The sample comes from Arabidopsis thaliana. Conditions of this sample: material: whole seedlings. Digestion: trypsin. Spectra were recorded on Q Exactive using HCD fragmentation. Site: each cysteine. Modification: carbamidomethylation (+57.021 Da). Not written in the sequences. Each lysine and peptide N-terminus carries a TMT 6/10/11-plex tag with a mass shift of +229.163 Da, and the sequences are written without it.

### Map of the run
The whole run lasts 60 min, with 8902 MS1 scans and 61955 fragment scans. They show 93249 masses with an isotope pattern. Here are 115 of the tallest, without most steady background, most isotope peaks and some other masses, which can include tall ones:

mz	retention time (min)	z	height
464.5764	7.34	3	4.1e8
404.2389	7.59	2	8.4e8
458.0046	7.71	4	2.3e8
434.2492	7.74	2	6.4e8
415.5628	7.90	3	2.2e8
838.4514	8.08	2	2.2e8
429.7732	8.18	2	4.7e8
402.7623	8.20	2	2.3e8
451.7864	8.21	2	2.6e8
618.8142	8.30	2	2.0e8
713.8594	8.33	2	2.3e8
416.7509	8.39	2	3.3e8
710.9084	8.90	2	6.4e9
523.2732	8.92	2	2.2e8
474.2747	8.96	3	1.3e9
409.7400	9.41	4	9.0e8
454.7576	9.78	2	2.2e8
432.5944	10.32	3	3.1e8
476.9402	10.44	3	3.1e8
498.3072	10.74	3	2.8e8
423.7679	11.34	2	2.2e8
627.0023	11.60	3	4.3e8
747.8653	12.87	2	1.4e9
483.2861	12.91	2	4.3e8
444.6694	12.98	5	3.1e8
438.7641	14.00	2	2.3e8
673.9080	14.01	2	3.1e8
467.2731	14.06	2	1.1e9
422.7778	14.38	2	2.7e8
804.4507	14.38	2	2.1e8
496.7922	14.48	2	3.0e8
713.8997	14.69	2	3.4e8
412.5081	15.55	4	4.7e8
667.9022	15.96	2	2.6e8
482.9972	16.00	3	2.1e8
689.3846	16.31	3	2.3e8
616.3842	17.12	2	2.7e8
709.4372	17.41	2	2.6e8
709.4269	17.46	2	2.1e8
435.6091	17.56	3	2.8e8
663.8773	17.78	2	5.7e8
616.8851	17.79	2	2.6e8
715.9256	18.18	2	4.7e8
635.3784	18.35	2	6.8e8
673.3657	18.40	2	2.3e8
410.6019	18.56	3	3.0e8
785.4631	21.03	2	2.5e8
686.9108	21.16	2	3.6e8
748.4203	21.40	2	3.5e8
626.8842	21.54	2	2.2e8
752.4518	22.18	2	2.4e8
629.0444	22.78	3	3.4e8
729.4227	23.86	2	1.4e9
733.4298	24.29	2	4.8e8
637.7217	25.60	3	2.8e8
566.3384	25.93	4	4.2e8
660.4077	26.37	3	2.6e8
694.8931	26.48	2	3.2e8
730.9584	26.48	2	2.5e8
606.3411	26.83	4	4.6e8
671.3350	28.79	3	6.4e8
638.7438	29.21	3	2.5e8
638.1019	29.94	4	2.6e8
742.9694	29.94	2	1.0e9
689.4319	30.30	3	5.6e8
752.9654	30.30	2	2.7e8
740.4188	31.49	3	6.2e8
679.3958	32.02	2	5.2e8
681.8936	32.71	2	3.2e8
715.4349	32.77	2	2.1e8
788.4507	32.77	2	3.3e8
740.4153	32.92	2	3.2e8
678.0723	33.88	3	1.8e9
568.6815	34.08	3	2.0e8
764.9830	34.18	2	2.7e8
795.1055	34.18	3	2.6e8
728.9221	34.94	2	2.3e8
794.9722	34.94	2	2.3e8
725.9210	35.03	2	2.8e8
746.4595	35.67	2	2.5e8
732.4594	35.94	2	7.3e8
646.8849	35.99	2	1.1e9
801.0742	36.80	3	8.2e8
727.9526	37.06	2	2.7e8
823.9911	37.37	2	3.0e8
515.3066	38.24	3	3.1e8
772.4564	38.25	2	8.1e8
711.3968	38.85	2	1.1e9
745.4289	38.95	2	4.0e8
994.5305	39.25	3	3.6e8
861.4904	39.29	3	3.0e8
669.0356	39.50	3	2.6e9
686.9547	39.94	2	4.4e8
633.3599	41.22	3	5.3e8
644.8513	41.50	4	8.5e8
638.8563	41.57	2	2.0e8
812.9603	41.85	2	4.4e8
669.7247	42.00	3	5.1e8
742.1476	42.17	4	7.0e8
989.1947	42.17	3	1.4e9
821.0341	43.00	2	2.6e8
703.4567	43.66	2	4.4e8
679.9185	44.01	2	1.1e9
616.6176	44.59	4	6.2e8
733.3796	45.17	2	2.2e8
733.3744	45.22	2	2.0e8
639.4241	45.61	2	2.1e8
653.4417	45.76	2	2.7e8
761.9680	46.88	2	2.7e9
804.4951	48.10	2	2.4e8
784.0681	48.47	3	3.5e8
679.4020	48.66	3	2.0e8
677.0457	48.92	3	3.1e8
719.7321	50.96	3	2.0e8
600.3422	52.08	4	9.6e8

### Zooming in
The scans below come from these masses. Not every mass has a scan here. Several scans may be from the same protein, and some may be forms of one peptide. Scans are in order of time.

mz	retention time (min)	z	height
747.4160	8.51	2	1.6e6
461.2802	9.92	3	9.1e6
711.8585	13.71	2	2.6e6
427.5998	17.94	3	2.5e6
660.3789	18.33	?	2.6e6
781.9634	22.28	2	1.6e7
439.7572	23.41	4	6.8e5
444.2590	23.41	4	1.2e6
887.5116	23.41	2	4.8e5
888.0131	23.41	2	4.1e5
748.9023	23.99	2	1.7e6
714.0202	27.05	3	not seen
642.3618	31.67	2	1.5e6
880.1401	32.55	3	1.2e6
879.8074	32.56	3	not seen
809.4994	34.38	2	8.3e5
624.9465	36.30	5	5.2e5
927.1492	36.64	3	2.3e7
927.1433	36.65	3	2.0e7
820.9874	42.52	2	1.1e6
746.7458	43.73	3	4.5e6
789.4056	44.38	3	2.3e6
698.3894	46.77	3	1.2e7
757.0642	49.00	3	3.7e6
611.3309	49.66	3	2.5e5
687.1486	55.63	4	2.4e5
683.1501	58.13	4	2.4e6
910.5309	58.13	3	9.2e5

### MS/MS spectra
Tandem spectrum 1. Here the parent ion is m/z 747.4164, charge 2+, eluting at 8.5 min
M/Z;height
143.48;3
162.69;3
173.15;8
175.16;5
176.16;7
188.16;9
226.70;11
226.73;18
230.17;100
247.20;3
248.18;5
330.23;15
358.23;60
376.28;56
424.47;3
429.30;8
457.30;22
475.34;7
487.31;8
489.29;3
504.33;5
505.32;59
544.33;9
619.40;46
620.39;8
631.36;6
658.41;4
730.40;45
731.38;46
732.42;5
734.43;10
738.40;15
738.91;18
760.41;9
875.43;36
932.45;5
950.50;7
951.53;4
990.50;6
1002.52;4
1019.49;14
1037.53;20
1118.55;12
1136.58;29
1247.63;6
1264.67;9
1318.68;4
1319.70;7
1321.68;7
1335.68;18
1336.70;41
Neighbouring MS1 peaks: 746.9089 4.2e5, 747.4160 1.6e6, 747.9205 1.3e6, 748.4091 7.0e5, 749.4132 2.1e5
Peak annotations:
376.28	y1 +K
475.34	y2 +V
619.40	y4 +GS
734.43	y5 +D
950.50	y7 +SE
1037.53	y8 +S
358.23	b1 +Q
457.30	b2 +V
544.33	b3 +S
631.36	b4 +S
760.41	b5 +E
875.43	b6 +D
932.45	b7 +G
1019.49	b8 +S
1118.55	b9 +V
330.23	a1
429.30	a2
732.42	a5
738.40	prec-H2O 2+
738.91	prec-NH3 2+
230.17	intact tag
620.39	y4 M+1
Best candidate: QVSSEDGSVK - 90%
Source protein: Phosphoglycerate mutase family protein (At3g60450, A0A1I9LN21)

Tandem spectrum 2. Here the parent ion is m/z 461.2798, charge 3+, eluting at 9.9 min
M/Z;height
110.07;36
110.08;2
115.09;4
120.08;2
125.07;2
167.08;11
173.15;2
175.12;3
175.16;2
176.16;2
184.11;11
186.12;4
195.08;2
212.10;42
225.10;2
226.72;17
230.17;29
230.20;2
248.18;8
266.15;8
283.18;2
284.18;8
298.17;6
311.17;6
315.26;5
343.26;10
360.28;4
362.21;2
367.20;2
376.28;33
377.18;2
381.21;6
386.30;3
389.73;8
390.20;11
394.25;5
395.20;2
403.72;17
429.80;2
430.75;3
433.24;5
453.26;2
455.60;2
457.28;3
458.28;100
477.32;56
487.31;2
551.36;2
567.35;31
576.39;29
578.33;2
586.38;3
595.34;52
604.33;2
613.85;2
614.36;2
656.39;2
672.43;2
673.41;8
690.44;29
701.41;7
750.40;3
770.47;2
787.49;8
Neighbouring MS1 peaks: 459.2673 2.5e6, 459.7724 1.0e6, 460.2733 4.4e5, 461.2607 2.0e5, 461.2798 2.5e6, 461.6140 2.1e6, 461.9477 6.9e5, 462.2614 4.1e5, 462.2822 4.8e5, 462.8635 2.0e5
Peak annotations:
376.28	y1 +K
477.32	y2 +T
576.39	y3 +V
690.44	y4 +N
787.49	y5 +P
394.25	y5 2+
343.26	b1 +L
458.28	b2 +D
595.34	b3 +H
298.17	b3 2+
403.72	b5 2+ +PN
672.43	y4-H2O
673.41	y4-NH3
770.47	y5-NH3
315.26	a1
567.35	a3
455.60	prec-NH3 3+
184.11	internal-PN-CO
212.10	internal-PN
311.17	internal-PNV
110.07	imm. H
230.17	intact tag
Best candidate: LDHPNVTK - 90%
Source protein: hypothetical protein (AT9943_LOCUS14375, A0A7G2EX61) (or a close relative)

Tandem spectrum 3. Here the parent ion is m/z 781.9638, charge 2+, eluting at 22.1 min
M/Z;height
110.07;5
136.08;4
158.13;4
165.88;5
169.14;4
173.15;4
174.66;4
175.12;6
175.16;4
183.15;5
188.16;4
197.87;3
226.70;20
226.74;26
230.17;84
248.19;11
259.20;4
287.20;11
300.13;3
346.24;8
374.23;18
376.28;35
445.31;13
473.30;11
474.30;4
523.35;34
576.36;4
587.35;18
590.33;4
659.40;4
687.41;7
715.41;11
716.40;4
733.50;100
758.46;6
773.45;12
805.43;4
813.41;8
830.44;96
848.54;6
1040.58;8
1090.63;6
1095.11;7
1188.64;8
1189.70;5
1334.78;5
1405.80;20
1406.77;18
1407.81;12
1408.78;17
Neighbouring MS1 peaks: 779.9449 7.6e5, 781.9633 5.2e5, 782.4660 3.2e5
Peak annotations:
376.28	y1 +K
523.35	y2 +F
733.50	y4 +PI
848.54	y5 +D
1090.63	y7 +NQ
1189.70	y8 +V
287.20	b1 +G
374.23	b2 +S
473.30	b3 +V
587.35	b4 +N
715.41	b5 +Q
830.44	b6 +D
1040.58	b8 +PI
813.41	b6-NH3
259.20	a1
346.24	a2
445.31	a3
687.41	a5
773.45	prec-NH3 2+
230.17	intact tag
474.30	b3 M+1
Best candidate: GSVNQDPIFK - 99%
Source protein: Chlorophyll a-b binding protein 4, chloroplastic (LHCA4, P27521)

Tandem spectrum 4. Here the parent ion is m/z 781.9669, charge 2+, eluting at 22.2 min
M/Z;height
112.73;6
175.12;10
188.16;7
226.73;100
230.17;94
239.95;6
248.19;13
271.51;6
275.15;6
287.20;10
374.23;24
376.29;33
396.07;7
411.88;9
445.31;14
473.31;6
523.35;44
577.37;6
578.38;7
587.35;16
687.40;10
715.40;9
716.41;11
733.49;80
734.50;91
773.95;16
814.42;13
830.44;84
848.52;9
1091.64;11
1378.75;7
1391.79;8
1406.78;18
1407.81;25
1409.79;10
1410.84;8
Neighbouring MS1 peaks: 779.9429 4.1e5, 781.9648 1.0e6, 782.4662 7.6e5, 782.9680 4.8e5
Same precursor as scan 3 and at about the same time. Recurring here: scan 3's b3, b4, b5, b6, y1, y2, y4 and y5.
Peak annotations:
376.29	y1 +K
523.35	y2 +F
733.49	y4 +PI
848.52	y5 +D
287.20	b1 +G
374.23	b2 +S
473.31	b3 +V
587.35	b4 +N
715.40	b5 +Q
830.44	b6 +D
445.31	a3
687.40	a5
230.17	intact tag
Best candidate: GSVNQDPIFK - 99%
Source protein: Chlorophyll a-b binding protein 4, chloroplastic (LHCA4, P27521)

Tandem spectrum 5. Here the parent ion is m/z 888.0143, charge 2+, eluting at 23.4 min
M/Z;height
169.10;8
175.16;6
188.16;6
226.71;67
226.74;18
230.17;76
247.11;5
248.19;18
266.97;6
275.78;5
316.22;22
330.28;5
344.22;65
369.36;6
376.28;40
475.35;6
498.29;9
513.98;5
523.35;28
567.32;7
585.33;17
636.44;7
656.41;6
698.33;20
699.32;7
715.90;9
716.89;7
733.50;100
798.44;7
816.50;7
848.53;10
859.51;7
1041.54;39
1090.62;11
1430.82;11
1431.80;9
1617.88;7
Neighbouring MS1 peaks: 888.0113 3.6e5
Peak annotations:
376.28	y1 +K
523.35	y2 +F
636.44	y3 +I
733.50	y4 +P
848.53	y5 +D
1090.62	y7 +NQ
1430.82	y11
715.90	y11 2+
344.22	b1 +N
498.29	b3 +PG
585.33	b4 +S
798.44	b6 +VN
1041.54	b8 +QD
567.32	b4-H2O
316.22	a1
230.17	intact tag
Best candidate: NPGSVNQDPIFK via the M+1 peak - 99%
Source protein: Chlorophyll a-b binding protein 4, chloroplastic (LHCA4, P27521)

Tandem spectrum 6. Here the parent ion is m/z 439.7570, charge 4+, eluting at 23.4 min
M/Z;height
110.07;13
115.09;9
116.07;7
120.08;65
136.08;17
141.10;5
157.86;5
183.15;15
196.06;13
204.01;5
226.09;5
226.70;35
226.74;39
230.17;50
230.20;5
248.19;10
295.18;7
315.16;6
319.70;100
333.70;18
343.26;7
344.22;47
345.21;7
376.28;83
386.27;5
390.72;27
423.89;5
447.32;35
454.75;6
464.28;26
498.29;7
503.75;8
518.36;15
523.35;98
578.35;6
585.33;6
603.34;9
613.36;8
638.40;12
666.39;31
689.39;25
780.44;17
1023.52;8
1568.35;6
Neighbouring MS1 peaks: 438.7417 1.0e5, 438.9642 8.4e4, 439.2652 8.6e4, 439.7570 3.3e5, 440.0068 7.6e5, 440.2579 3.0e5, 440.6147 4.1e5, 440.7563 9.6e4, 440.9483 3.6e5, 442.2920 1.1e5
Against scan 4, the neutral mass is about 193.08 Da heavier. Recurring here: that scan's y1 and y2. Shifted by that mass: that scan's b3 to 666.39 (b5 here), b4 to 780.44 (b6 here), b6 to 1023.52 (b8 here).
Peak annotations:
376.28	y1 +K
523.35	y2 +F
344.22	b1 +N
498.29	b3 +PG
666.39	b5 +S[Dehydrated]V
780.44	b6 +N
1023.52	b8 +QD
638.40	a5
120.08	imm. F
230.17	intact tag
Best candidate: NPGS[Dehydrated]VNQDPIFK - 75%
Source protein: Chlorophyll a-b binding protein 4, chloroplastic (LHCA4, P27521), if the peptide is right

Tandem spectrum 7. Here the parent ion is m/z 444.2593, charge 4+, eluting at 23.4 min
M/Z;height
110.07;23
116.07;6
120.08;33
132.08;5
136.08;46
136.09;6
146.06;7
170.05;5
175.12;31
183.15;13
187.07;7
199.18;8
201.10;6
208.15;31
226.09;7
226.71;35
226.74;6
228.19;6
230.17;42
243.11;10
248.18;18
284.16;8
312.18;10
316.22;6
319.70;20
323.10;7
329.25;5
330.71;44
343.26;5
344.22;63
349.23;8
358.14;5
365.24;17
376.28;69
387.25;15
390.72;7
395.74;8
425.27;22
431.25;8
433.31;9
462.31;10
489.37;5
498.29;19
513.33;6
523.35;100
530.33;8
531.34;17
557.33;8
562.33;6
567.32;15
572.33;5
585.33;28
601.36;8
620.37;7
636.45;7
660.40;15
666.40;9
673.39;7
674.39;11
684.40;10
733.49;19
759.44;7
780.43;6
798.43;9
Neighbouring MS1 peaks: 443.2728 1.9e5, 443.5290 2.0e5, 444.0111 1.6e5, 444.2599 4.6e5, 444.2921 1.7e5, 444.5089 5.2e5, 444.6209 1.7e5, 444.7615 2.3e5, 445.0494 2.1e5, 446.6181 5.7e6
Against scan 4, the neutral mass is about 211.09 Da heavier. Recurring here: scan 4's y1, y2 and y4. Moved by the same mass: that scan's b1 to 498.29 (b3 here), b2 to 585.33 (b4 here), b3 to 684.40 (b5 here).
Peak annotations:
376.28	y1 +K
523.35	y2 +F
733.49	y4 +PI
344.22	b1 +N
498.29	b3 +PG
585.33	b4 +S
684.40	b5 +V
567.32	b4-H2O
780.43	b6-H2O
316.22	a1
557.33	a4
358.14	internal-NQD
120.08	imm. F
230.17	intact tag
Best candidate: NPGSVNQDPIFK - 99%
Source protein: Chlorophyll a-b binding protein 4, chloroplastic (LHCA4, P27521)

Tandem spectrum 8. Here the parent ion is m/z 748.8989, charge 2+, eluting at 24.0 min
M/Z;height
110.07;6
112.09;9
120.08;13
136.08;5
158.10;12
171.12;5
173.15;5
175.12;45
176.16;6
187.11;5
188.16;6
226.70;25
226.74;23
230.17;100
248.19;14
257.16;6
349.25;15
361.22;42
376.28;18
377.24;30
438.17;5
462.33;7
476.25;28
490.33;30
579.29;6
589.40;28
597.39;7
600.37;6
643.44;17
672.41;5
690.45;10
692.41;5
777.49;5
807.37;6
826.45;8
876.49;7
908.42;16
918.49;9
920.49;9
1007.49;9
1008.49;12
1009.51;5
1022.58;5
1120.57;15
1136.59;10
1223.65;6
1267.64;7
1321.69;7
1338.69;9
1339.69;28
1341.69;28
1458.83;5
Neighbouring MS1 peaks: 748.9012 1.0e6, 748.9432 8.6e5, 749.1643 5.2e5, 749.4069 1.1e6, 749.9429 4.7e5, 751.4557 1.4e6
Peak annotations:
175.12	y1 +R
361.22	y3 +SV
476.25	y4 +D
807.37	y7 +SED
908.42	y8 +T
1007.49	y9 +V
1120.57	y10 +L
377.24	b1 +F
490.33	b2 +L
589.40	b3 +V
690.45	b4 +T
777.49	b5 +S
1136.59	b8 +EDD
1223.65	b9 +S
158.10	y1-NH3
257.16	y2-NH3
349.25	a1
462.33	a2
187.11	internal-SV
112.09	imm. R-NH3
120.08	imm. F
230.17	intact tag
Best candidate: FLVTSEDDSVR - 99%
Source protein: Nudix hydrolase 9 (NUDT9, Q8VYR2)

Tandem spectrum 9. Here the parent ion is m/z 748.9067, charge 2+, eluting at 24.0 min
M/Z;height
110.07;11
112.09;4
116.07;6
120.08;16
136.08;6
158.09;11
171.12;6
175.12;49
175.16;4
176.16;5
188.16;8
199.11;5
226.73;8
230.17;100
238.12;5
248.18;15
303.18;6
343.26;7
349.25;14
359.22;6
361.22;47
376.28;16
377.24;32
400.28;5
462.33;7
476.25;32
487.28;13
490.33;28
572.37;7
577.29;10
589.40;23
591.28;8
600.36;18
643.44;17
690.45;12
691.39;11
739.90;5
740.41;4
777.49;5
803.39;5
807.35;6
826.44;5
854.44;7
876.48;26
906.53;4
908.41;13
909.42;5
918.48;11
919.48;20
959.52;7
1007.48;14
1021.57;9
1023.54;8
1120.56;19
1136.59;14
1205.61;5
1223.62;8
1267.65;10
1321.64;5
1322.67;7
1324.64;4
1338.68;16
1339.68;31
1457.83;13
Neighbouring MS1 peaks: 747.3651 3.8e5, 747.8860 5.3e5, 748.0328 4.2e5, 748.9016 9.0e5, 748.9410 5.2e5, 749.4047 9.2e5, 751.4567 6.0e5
Same precursor as scan 8 and at about the same time. Recurring here: that scan's b9, y1, y3, y4, y7, y8, y9 and y10.
Peak annotations:
175.12	y1 +R
361.22	y3 +SV
476.25	y4 +D
591.28	y5 +D
807.35	y7 +SE
908.41	y8 +T
1007.48	y9 +V
1120.56	y10 +L
377.24	b1 +F
490.33	b2 +L
589.40	b3 +V
690.45	b4 +T
777.49	b5 +S
906.53	b6 +E
1021.57	b7 +D
1136.59	b8 +D
1223.62	b9 +S
1322.67	b10 +V
158.09	y1-NH3
1205.61	b9-H2O
349.25	a1
462.33	a2
739.90	prec-H2O 2+
112.09	imm. R-NH3
120.08	imm. F
230.17	intact tag
740.41	prec-H2O 2+ M+1
909.42	y8 M+1
Best candidate: FLVTSEDDSVR - 99%
Source protein: Nudix hydrolase 9 (NUDT9, Q8VYR2)

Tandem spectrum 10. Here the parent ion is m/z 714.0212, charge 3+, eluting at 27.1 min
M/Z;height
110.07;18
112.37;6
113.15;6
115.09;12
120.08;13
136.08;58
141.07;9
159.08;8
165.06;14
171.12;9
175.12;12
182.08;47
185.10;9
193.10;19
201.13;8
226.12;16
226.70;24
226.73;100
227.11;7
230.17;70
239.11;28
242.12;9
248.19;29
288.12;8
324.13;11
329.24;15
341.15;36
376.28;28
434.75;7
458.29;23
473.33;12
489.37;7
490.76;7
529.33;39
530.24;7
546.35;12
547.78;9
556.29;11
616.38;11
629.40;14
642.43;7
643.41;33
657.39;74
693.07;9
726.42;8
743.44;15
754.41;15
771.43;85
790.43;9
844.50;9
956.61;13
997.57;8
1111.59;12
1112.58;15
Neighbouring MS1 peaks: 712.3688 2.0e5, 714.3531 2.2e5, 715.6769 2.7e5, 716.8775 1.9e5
Peak annotations:
182.08	y1 +Y
239.11	y2 +G
329.24	b1 +V
458.29	b2 +E
529.33	b3 +A
657.39	b4 +Q
771.43	b5 +N
1111.59	b8 +PQD
754.41	b5-NH3
629.40	a4
743.44	a5
288.12	internal-TGE
341.15	internal-PQD
136.08	imm. Y
230.17	intact tag
1112.58	b8 M+1
Best candidate: VEAQNPQDMTGETGTLGY - 90%
Source protein: hypothetical protein (AT9943_LOCUS14375, A0A7G2EX61)

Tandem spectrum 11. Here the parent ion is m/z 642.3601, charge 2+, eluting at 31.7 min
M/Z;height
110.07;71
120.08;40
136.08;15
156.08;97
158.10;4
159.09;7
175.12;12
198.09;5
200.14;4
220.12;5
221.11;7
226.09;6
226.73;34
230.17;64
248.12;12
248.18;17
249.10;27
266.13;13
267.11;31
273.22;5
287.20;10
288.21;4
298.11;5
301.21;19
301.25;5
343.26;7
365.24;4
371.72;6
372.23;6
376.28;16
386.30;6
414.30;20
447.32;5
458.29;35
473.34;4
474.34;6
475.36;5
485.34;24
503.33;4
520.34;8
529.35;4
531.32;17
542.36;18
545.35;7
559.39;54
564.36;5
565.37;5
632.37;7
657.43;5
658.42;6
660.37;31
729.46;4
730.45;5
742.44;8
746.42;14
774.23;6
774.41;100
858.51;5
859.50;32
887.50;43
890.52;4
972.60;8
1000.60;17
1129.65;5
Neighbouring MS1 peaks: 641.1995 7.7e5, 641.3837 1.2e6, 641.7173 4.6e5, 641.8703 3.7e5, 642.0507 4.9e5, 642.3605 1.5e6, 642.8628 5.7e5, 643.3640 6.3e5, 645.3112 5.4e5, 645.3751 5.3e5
Peak annotations:
156.08	y1 +H
287.20	b1 +G
531.32	b3 +PF
660.37	b4 +E
774.41	b5 +N
887.50	b6 +L
266.13	y2-H2O
267.11	y2-NH3
503.33	a3
632.37	a4
746.42	a5
859.50	a6
110.07	imm. H
120.08	imm. F
230.17	intact tag
Best candidate: GPFENLLQH - 99%
Source protein: Chlorophyll a-b binding protein 4, chloroplastic (LHCA4, P27521)

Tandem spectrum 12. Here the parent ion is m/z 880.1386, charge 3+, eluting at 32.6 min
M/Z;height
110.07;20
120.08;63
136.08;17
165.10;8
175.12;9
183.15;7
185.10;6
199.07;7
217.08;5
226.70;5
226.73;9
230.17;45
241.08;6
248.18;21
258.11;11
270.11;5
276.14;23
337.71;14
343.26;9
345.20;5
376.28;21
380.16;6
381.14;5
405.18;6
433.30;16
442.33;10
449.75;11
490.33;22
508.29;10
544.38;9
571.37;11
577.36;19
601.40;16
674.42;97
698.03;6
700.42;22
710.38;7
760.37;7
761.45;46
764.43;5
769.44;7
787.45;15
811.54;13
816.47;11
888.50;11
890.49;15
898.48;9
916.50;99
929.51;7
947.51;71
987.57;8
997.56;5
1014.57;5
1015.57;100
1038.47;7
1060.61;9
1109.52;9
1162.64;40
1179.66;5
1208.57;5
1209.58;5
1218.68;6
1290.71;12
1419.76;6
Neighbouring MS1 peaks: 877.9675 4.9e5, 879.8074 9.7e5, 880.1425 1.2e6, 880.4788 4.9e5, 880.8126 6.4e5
Peak annotations:
376.28	y1 +K
433.30	y2 +G
490.33	y3 +G
577.36	y4 +S
674.42	y5 +P
337.71	y5 2+
761.45	y6 +S
890.49	y7 +E
947.51	y8 +G
1060.61	y9 +I
1218.68	y11 +GT
343.26	b1 +L
442.33	b2 +V
571.37	b3 +E
700.42	b4 +E
787.45	b5 +S
916.50	b6 +E
1015.57	b7 +V
1162.64	b8 +F
1290.71	b9 +Q
1419.76	b10 +E
929.51	y8-H2O
769.44	b5-H2O
898.48	b6-H2O
997.56	b7-H2O
888.50	a6
987.57	a7
185.10	internal-SP
199.07	internal-ES-H2O
217.08	internal-ES
258.11	internal-QE
276.14	internal-FQ
405.18	internal-FQE
120.08	imm. F
230.17	intact tag
Best candidate: LVEESEVFQEGTIGESPSGGK via the M+1 peak - 99%
Source protein: ARM repeat superfamily protein (At2g26780, F4IVJ8)

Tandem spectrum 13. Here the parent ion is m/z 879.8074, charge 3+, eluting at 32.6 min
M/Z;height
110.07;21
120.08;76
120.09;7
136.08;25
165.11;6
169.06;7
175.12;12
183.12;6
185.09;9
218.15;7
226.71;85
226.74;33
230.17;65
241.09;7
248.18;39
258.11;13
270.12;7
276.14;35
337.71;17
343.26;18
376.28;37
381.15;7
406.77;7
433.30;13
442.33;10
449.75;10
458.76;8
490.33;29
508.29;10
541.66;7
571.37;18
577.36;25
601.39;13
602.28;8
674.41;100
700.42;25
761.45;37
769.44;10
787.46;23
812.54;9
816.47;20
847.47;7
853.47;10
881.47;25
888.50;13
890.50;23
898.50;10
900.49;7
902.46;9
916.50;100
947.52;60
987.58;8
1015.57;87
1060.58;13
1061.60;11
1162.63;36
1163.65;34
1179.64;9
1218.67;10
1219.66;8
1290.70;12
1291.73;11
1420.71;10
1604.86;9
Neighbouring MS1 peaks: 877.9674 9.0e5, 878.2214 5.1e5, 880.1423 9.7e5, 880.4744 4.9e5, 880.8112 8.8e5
Peak annotations:
376.28	y1 +K
433.30	y2 +G
490.33	y3 +G
577.36	y4 +S
674.41	y5 +P
337.71	y5 2+
761.45	y6 +S
890.50	y7 +E
947.52	y8 +G
1218.67	y11 +GTI
343.26	b1 +L
442.33	b2 +V
571.37	b3 +E
700.42	b4 +E
787.46	b5 +S
916.50	b6 +E
1015.57	b7 +V
1162.63	b8 +F
1290.70	b9 +Q
1604.86	y14-H2O
769.44	b5-H2O
888.50	a6
987.58	a7
185.09	internal-SP
258.11	internal-QE
276.14	internal-FQ
120.08	imm. F
230.17	intact tag
1163.65	b8 M+1
Best candidate: LVEESEVFQEGTIGESPSGGK - 99%
Source protein: ARM repeat superfamily protein (At2g26780, F4IVJ8)

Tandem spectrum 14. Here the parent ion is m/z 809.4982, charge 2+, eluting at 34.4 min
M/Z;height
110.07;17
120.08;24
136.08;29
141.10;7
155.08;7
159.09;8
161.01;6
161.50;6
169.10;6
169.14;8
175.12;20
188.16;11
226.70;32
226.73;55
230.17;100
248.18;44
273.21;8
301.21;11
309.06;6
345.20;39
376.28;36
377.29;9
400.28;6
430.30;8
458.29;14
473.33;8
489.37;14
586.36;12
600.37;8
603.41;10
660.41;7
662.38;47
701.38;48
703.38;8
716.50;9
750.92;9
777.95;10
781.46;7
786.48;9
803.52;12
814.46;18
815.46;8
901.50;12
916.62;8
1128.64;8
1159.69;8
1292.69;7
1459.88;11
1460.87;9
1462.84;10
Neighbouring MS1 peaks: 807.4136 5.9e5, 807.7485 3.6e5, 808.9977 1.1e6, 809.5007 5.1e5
Peak annotations:
376.28	y1 +K
489.37	y2 +L
603.41	y3 +N
716.50	y4 +L
803.52	y5 +S
916.62	y6 +I
1159.69	y8 +QD
345.20	b1 +D
458.29	b2 +I
586.36	b3 +Q
701.38	b4 +D
814.46	b5 +I
901.50	b6 +S
1128.64	b8 +LN
430.30	a2
786.48	a5
230.17	intact tag
377.29	y1 M+1
815.46	b5 M+1
Best candidate: DIQDISLNLK via the M+1 peak - 99%
Source protein: Sucrose-phosphate synthase 1 (SPS1, Q94BT0)

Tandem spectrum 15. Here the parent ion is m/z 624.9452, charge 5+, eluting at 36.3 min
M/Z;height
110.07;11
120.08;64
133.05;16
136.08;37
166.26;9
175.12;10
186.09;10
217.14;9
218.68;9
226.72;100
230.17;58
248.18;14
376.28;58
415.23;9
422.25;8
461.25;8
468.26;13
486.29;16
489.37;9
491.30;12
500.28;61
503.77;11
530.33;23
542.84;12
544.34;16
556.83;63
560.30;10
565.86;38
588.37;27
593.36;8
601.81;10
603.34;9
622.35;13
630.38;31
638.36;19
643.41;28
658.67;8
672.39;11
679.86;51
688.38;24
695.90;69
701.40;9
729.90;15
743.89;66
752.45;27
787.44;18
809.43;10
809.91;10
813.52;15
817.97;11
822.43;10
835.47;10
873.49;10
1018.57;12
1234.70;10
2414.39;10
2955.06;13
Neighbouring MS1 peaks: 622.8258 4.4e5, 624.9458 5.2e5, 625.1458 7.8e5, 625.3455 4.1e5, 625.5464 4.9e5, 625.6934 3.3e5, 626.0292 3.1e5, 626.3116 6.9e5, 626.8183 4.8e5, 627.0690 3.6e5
Peak annotations:
376.28	y1 +K
588.37	y3 +PD
565.86	y6 2+ +GQK
630.38	y7 2+ +E
695.90	y8 2+ +M
752.45	y9 2+ +I
817.97	y10 2+ +M
500.28	b7 2+
556.83	b8 2+ +L
622.35	b9 2+ +M
679.86	b10 2+ +D
743.89	b11 2+ +Q
809.43	b12 2+ +M
873.49	y11-NH3 2+
186.09	internal-GQ
672.39	internal-EGQK
230.17	intact tag
Best candidate: RVEDAAQLMDQMIMEGQKPDK - 99%
Source protein: Pentatricopeptide repeat-containing protein At3g53700, chloroplastic (MEE40, Q9LFF1)

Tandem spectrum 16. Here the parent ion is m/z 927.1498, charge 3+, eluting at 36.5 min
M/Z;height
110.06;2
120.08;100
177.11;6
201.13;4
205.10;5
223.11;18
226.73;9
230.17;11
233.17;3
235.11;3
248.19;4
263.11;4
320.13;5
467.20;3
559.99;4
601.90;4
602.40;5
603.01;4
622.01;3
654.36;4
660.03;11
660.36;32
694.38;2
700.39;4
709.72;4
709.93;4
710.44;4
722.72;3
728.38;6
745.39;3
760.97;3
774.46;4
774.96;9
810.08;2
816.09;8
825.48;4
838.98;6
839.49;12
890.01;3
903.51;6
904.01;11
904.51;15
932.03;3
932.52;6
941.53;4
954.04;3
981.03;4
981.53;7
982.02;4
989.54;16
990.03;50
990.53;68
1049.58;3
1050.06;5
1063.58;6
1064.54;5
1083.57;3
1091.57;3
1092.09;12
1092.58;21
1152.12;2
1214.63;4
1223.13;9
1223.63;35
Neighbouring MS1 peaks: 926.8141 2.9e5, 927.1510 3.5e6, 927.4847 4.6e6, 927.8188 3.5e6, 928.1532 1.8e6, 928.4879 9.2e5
Peak annotations:
223.11	y2 +FG
601.90	b4 2+
709.93	b6 2+ +SE
774.46	b7 2+ +E
838.98	b8 2+ +E
903.51	b9 2+ +E
932.03	b10 2+ +G
989.54	b11 2+ +D
1091.57	b13 2+ +FG
205.10	y2-H2O
981.03	b11-NH3 2+
320.13	internal-GDF
467.20	internal-DFGF
120.08	imm. F
230.17	intact tag
602.40	b4 2+ M+1
710.44	b6 2+ M+1
904.01	b9 2+ M+1
904.51	b9 2+ M+2
932.52	b10 2+ M+1
981.53	b11-NH3 2+ M+1
982.02	b11-NH3 2+ M+2
Best candidate: KKEESEEEEGDFGFDLFG - 99%
Source protein: Large ribosomal subunit protein P3z (RPP3A, Q9SVZ6) (or a close relative)

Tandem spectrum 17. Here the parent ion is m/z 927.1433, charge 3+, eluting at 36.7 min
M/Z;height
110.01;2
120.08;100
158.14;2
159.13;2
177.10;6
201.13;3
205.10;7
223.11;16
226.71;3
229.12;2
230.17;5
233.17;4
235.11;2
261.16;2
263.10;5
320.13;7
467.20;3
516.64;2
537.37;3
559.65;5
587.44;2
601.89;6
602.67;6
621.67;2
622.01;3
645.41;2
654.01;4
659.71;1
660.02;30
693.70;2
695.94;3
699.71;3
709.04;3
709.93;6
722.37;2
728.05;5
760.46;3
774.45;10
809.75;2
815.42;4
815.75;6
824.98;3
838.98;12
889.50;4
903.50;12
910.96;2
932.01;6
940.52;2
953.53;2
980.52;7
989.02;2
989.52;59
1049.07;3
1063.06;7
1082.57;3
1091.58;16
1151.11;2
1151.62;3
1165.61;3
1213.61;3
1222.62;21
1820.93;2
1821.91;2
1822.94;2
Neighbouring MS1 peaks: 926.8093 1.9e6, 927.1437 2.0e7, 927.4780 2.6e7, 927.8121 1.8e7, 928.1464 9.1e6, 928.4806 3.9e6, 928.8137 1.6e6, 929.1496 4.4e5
Same precursor as scan 16 and at about the same time. Shared peaks include scan 16's b6 2+, b7 2+, b8 2+, b9 2+, b10 2+, b11 2+, b13 2+ and y2.
Peak annotations:
223.11	y2 +FG
587.44	b1 +K
537.37	b3 2+ +KE
601.89	b4 2+ +E
645.41	b5 2+ +S
709.93	b6 2+ +E
774.45	b7 2+ +E
838.98	b8 2+ +E
903.50	b9 2+ +E
932.01	b10 2+ +G
989.52	b11 2+ +D
1063.06	b12 2+ +F
1091.58	b13 2+ +G
1222.62	b15 2+ +FD
205.10	y2-H2O
980.52	b11-H2O 2+
1082.57	b13-H2O 2+
1213.61	b15-H2O 2+
201.13	internal-DL-CO
229.12	internal-DL
233.17	internal-LF-CO
235.11	internal-DF-CO
261.16	internal-LF
263.10	internal-DF
320.13	internal-GDF
467.20	internal-DFGF
120.08	imm. F
230.17	intact tag
Best candidate: KKEESEEEEGDFGFDLFG - 99%
Source protein: Large ribosomal subunit protein P3z (RPP3A, Q9SVZ6) (or a close relative)

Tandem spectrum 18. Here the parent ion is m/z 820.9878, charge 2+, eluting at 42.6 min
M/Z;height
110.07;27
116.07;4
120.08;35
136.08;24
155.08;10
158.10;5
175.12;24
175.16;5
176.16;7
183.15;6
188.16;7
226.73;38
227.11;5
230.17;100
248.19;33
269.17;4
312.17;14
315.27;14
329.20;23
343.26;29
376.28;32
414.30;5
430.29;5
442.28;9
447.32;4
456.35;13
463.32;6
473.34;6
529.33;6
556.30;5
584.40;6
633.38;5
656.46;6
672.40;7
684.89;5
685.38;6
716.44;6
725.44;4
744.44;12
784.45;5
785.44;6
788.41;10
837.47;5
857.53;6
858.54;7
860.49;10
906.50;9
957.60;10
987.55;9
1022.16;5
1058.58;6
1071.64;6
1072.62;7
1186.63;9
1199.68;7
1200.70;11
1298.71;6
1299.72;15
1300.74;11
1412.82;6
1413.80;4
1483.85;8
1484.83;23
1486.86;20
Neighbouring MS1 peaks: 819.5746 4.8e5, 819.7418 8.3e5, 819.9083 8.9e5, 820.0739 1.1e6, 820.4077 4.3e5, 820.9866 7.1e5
Peak annotations:
175.12	y1 +R
329.20	y3 +PG
442.28	y4 +I
685.38	y6 +NE
784.45	y7 +V
1298.71	y11
343.26	b1 +L
456.35	b2 +L
584.40	b3 +Q
744.44	b4 +C
857.53	b5 +L
1199.68	b8 +VNE
158.10	y1-NH3
312.17	y3-NH3
315.27	a1
716.44	a4
230.17	intact tag
858.54	b5 M+1
1200.70	b8 M+1
Best candidate: LLQCLVNEIPGR - 99%
Source protein: ARM repeat superfamily protein (At2g26780, F4IVJ8)

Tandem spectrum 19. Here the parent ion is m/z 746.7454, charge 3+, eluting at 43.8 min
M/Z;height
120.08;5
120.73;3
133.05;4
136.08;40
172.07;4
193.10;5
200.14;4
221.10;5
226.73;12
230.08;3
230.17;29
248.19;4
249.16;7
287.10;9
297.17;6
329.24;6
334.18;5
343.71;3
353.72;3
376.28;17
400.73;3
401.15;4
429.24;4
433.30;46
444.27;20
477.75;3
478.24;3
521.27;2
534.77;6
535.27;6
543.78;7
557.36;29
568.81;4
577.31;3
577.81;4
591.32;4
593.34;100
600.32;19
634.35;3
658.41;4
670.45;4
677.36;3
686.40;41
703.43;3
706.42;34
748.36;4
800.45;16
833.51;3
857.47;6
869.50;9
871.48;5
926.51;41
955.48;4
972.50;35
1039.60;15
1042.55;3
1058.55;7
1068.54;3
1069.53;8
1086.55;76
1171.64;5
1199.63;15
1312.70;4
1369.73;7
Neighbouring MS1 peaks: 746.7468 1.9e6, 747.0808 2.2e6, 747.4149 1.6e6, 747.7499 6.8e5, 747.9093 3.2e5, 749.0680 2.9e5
Peak annotations:
376.28	y1 +K
433.30	y2 +G
593.34	y3 +C
297.17	y3 2+
706.42	y4 +I
353.72	y4 2+
869.50	y5 +Y
926.51	y6 +G
1039.60	y7 +L
329.24	b1 +V
444.27	b2 +D
557.36	b3 +L
686.40	b4 +E
800.45	b5 +N
857.47	b6 +G
972.50	b7 +D
1086.55	b8 +N
1199.63	b9 +I
1369.73	b11 +LG
1068.54	b8-H2O
1069.53	b8-NH3
658.41	a4
1058.55	a8
1171.64	a9
172.07	internal-NG
193.10	internal-GY-CO
221.10	internal-GY
230.08	internal-DN
287.10	internal-NGD
334.18	internal-LGY
401.15	internal-NGDN
133.05	imm. C(cam)
136.08	imm. Y
230.17	intact tag
Best candidate: VDLENGDNILGYICGK - 99%
Source protein: Translation initiation factor IF-1, chloroplastic (At4g11175, O82499)

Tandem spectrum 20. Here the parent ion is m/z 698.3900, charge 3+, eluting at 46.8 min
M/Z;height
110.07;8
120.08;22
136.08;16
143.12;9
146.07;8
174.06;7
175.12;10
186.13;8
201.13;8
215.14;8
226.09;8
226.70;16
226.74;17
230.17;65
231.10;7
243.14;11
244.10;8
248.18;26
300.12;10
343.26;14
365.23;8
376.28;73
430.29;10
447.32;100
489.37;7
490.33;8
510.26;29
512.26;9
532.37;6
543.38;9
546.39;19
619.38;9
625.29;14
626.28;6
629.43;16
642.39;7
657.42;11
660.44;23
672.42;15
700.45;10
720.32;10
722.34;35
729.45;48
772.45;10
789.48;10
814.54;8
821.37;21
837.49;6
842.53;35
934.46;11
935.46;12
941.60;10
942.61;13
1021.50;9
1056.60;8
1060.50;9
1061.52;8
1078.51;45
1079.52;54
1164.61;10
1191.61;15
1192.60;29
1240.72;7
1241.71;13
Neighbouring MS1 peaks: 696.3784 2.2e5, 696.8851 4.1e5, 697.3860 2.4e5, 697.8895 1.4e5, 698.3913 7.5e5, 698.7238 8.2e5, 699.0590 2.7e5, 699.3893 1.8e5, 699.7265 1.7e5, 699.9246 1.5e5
Peak annotations:
175.12	y1 +R
510.26	y4 +GMF
625.29	y5 +N[Deamidated]
722.34	y6 +P
430.29	b2 +TV
543.38	b3 +I
672.42	b4 +E
729.45	b5 +G
842.53	b6 +L
941.60	b7 +V
1240.72	b10-H2O
814.54	a6
120.08	imm. F
230.17	intact tag
626.28	y5 M+1
Best candidate: TVIEGLVTESLPN[Deamidated]GMFR - 98%
Source protein: Translation initiation factor IF-1, chloroplastic (At4g11175, O82499)

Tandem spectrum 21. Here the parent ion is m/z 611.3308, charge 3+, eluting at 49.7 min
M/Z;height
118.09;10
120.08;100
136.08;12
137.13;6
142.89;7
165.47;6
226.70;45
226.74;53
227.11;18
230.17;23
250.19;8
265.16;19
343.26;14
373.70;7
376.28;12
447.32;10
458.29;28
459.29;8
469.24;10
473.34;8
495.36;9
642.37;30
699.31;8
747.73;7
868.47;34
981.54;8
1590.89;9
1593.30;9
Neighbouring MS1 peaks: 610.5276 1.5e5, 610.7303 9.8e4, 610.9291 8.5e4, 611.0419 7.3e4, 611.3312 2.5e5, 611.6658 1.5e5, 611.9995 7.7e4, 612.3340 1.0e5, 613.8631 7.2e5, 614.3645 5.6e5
Peak annotations:
118.09	y1 +V
265.16	y2 +F
343.26	b1 +L
458.29	b2 +D
642.37	b4 +PS
868.47	b6 +PE
227.11	internal-PE
469.24	internal-PELE
120.08	imm. F
230.17	intact tag
459.29	b2 M+1
Best candidate: LDPSPELEEASGIFV - 98%
Source protein: Chlorophyllase-1 (CLH1, O22527)

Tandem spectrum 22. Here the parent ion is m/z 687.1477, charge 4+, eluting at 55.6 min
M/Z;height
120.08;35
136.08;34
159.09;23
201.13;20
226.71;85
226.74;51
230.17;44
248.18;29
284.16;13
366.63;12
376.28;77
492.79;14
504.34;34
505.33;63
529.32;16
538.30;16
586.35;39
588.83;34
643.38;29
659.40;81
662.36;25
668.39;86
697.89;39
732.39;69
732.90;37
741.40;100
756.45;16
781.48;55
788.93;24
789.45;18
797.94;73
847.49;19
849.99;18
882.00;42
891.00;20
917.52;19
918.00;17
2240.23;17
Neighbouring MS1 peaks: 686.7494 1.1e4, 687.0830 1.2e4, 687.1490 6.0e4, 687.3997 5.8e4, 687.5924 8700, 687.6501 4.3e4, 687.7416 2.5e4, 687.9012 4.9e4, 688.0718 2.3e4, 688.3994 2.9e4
Peak annotations:
376.28	y1 +K
505.33	y2 +E
668.39	y3 +Y
781.48	y4 +L
538.30	b5 2+
588.83	b6 2+ +T
662.36	b7 2+ +F
697.89	b8 2+ +A
741.40	b9 2+ +S
797.94	b10 2+ +L
847.49	b11 2+ +V
891.00	b12 2+ +S
732.39	b9-H2O 2+
732.90	b9-NH3 2+
788.93	b10-H2O 2+
789.45	b10-NH3 2+
882.00	b12-H2O 2+
917.52	b13-H2O 2+
918.00	b13-NH3 2+
201.13	internal-SL
120.08	imm. F
136.08	imm. Y
230.17	intact tag
Best candidate: DM[Oxidation]KPETFASLVSAILYEK - 99%
Source protein: Proteasome subunit beta type-3-A (PBC1, Q9XI05) (or a close relative)

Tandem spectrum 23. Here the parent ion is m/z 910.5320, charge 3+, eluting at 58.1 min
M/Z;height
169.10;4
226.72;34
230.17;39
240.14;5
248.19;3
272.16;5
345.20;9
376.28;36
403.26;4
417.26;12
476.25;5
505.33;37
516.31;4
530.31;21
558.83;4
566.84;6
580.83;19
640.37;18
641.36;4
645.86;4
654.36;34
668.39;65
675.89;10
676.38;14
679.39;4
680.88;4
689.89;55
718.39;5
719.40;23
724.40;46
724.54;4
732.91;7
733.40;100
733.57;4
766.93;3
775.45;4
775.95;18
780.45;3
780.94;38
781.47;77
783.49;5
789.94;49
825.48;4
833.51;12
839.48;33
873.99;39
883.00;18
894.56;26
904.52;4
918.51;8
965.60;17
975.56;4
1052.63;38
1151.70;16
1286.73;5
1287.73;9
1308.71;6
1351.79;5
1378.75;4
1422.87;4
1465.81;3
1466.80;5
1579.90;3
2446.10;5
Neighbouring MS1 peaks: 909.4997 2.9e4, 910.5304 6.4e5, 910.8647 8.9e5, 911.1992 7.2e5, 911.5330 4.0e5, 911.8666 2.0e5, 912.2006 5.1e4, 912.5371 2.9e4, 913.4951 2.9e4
Against scan 22, the neutral mass is about 15.99 Da lighter. Recurring here: scan 22's y1, y2, y3 and y4. Moved by the same mass, divided by the ion's charge: that scan's b5 2+ to 530.31, b6 2+ to 580.83, b7 2+ to 654.36, b8 2+ to 689.89, b9 2+ to 733.40.
Peak annotations:
376.28	y1 +K
505.33	y2 +E
668.39	y3 +Y
781.47	y4 +L
894.56	y5 +I
965.60	y6 +A
1052.63	y7 +S
1151.70	y8 +V
1422.87	y11 +ASL
345.20	b1 +D
476.25	b2 +M
833.51	b3 +K
417.26	b3 2+
530.31	b5 2+ +PE
580.83	b6 2+ +T
654.36	b7 2+ +F
1378.75	b8 +A
689.89	b8 2+
1465.81	b9 +S
733.40	b9 2+
789.94	b10 2+ +L
839.48	b11 2+ +V
883.00	b12 2+ +S
918.51	b13 2+ +A
645.86	b7-NH3 2+
680.88	b8-H2O 2+
724.40	b9-H2O 2+
780.94	b10-H2O 2+
873.99	b12-H2O 2+
904.52	prec-H2O 3+
272.16	internal-ASL
230.17	intact tag
1466.80	b9 M+1
Best candidate: DMKPETFASLVSAILYEK - 99%
Source protein: Proteasome subunit beta type-3-A (PBC1, Q9XI05) (or a close relative)

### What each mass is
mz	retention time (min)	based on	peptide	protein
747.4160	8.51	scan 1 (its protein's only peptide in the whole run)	QVSSEDGSVK	Phosphoglycerate mutase family protein (A0A1I9LN21) (rests on one peptide)
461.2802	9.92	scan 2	LDHPNVTK	hypothetical protein (A0A7G2EX61) (or a close relative)
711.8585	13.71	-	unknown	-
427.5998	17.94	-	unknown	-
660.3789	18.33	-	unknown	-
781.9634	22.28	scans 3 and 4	GSVNQDPIFK	LHCA4
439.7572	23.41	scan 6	NPGS[Dehydrated]VNQDPIFK (uncertain)	LHCA4, if the peptide is right
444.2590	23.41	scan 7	NPGSVNQDPIFK	LHCA4
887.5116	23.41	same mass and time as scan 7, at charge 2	NPGSVNQDPIFK	LHCA4
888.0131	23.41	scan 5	NPGSVNQDPIFK via the M+1 peak	LHCA4
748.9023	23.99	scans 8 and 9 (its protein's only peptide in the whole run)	FLVTSEDDSVR	NUDT9 (rests on one peptide)
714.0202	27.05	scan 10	VEAQNPQDMTGETGTLGY	hypothetical protein (A0A7G2EX61)
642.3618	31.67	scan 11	GPFENLLQH	LHCA4
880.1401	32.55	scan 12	LVEESEVFQEGTIGESPSGGK via the M+1 peak	ARM repeat superfamily protein (F4IVJ8)
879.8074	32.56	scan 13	LVEESEVFQEGTIGESPSGGK	ARM repeat superfamily protein (F4IVJ8)
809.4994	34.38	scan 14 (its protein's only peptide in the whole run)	DIQDISLNLK via the M+1 peak	SPS1 (rests on one peptide)
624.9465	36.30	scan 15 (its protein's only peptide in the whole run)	RVEDAAQLMDQMIMEGQKPDK	MEE40 (rests on one peptide)
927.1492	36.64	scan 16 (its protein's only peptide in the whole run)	KKEESEEEEGDFGFDLFG	RPP3A (or a close relative) (rests on one peptide)
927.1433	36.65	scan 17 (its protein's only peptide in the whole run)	KKEESEEEEGDFGFDLFG	RPP3A (or a close relative) (rests on one peptide)
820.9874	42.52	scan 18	LLQCLVNEIPGR	ARM repeat superfamily protein (F4IVJ8)
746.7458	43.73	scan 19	VDLENGDNILGYICGK	At4g11175
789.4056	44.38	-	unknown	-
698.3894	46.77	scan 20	TVIEGLVTESLPN[Deamidated]GMFR	At4g11175
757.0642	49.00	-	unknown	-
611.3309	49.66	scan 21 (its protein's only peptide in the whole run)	LDPSPELEEASGIFV	CLH1 (rests on one peptide)
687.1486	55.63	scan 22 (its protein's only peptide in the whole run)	DM[Oxidation]KPETFASLVSAILYEK	PBC1 (or a close relative) (rests on one peptide)
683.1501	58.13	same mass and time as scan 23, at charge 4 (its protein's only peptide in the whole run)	DMKPETFASLVSAILYEK	PBC1 (or a close relative) (rests on one peptide)
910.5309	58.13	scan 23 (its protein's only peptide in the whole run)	DMKPETFASLVSAILYEK	PBC1 (or a close relative) (rests on one peptide)

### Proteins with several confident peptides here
- Scans 2 and 10: 2 peptides of hypothetical protein (AT9943_LOCUS14375, A0A7G2EX61). These scans cover residues 142-149 and 257-274 of its 748 residues. 1 of the peptides could also come from a close relative.
- Scans 3, 4, 5, 7 and 11: 3 peptides of Chlorophyll a-b binding protein 4, chloroplastic (LHCA4, P27521). These scans cover residues 163-174 and 229-237 of its 251 residues. Scan 6 may belong here too.
- Scans 12, 13 and 18: 2 peptides of ARM repeat superfamily protein (At2g26780, F4IVJ8). These scans cover residues 1015-1035 and 1540-1551 of its 1826 residues.
- Scans 19 and 20: 2 peptides of Translation initiation factor IF-1, chloroplastic (At4g11175, O82499). These scans cover residues 73-105 of its 141 residues.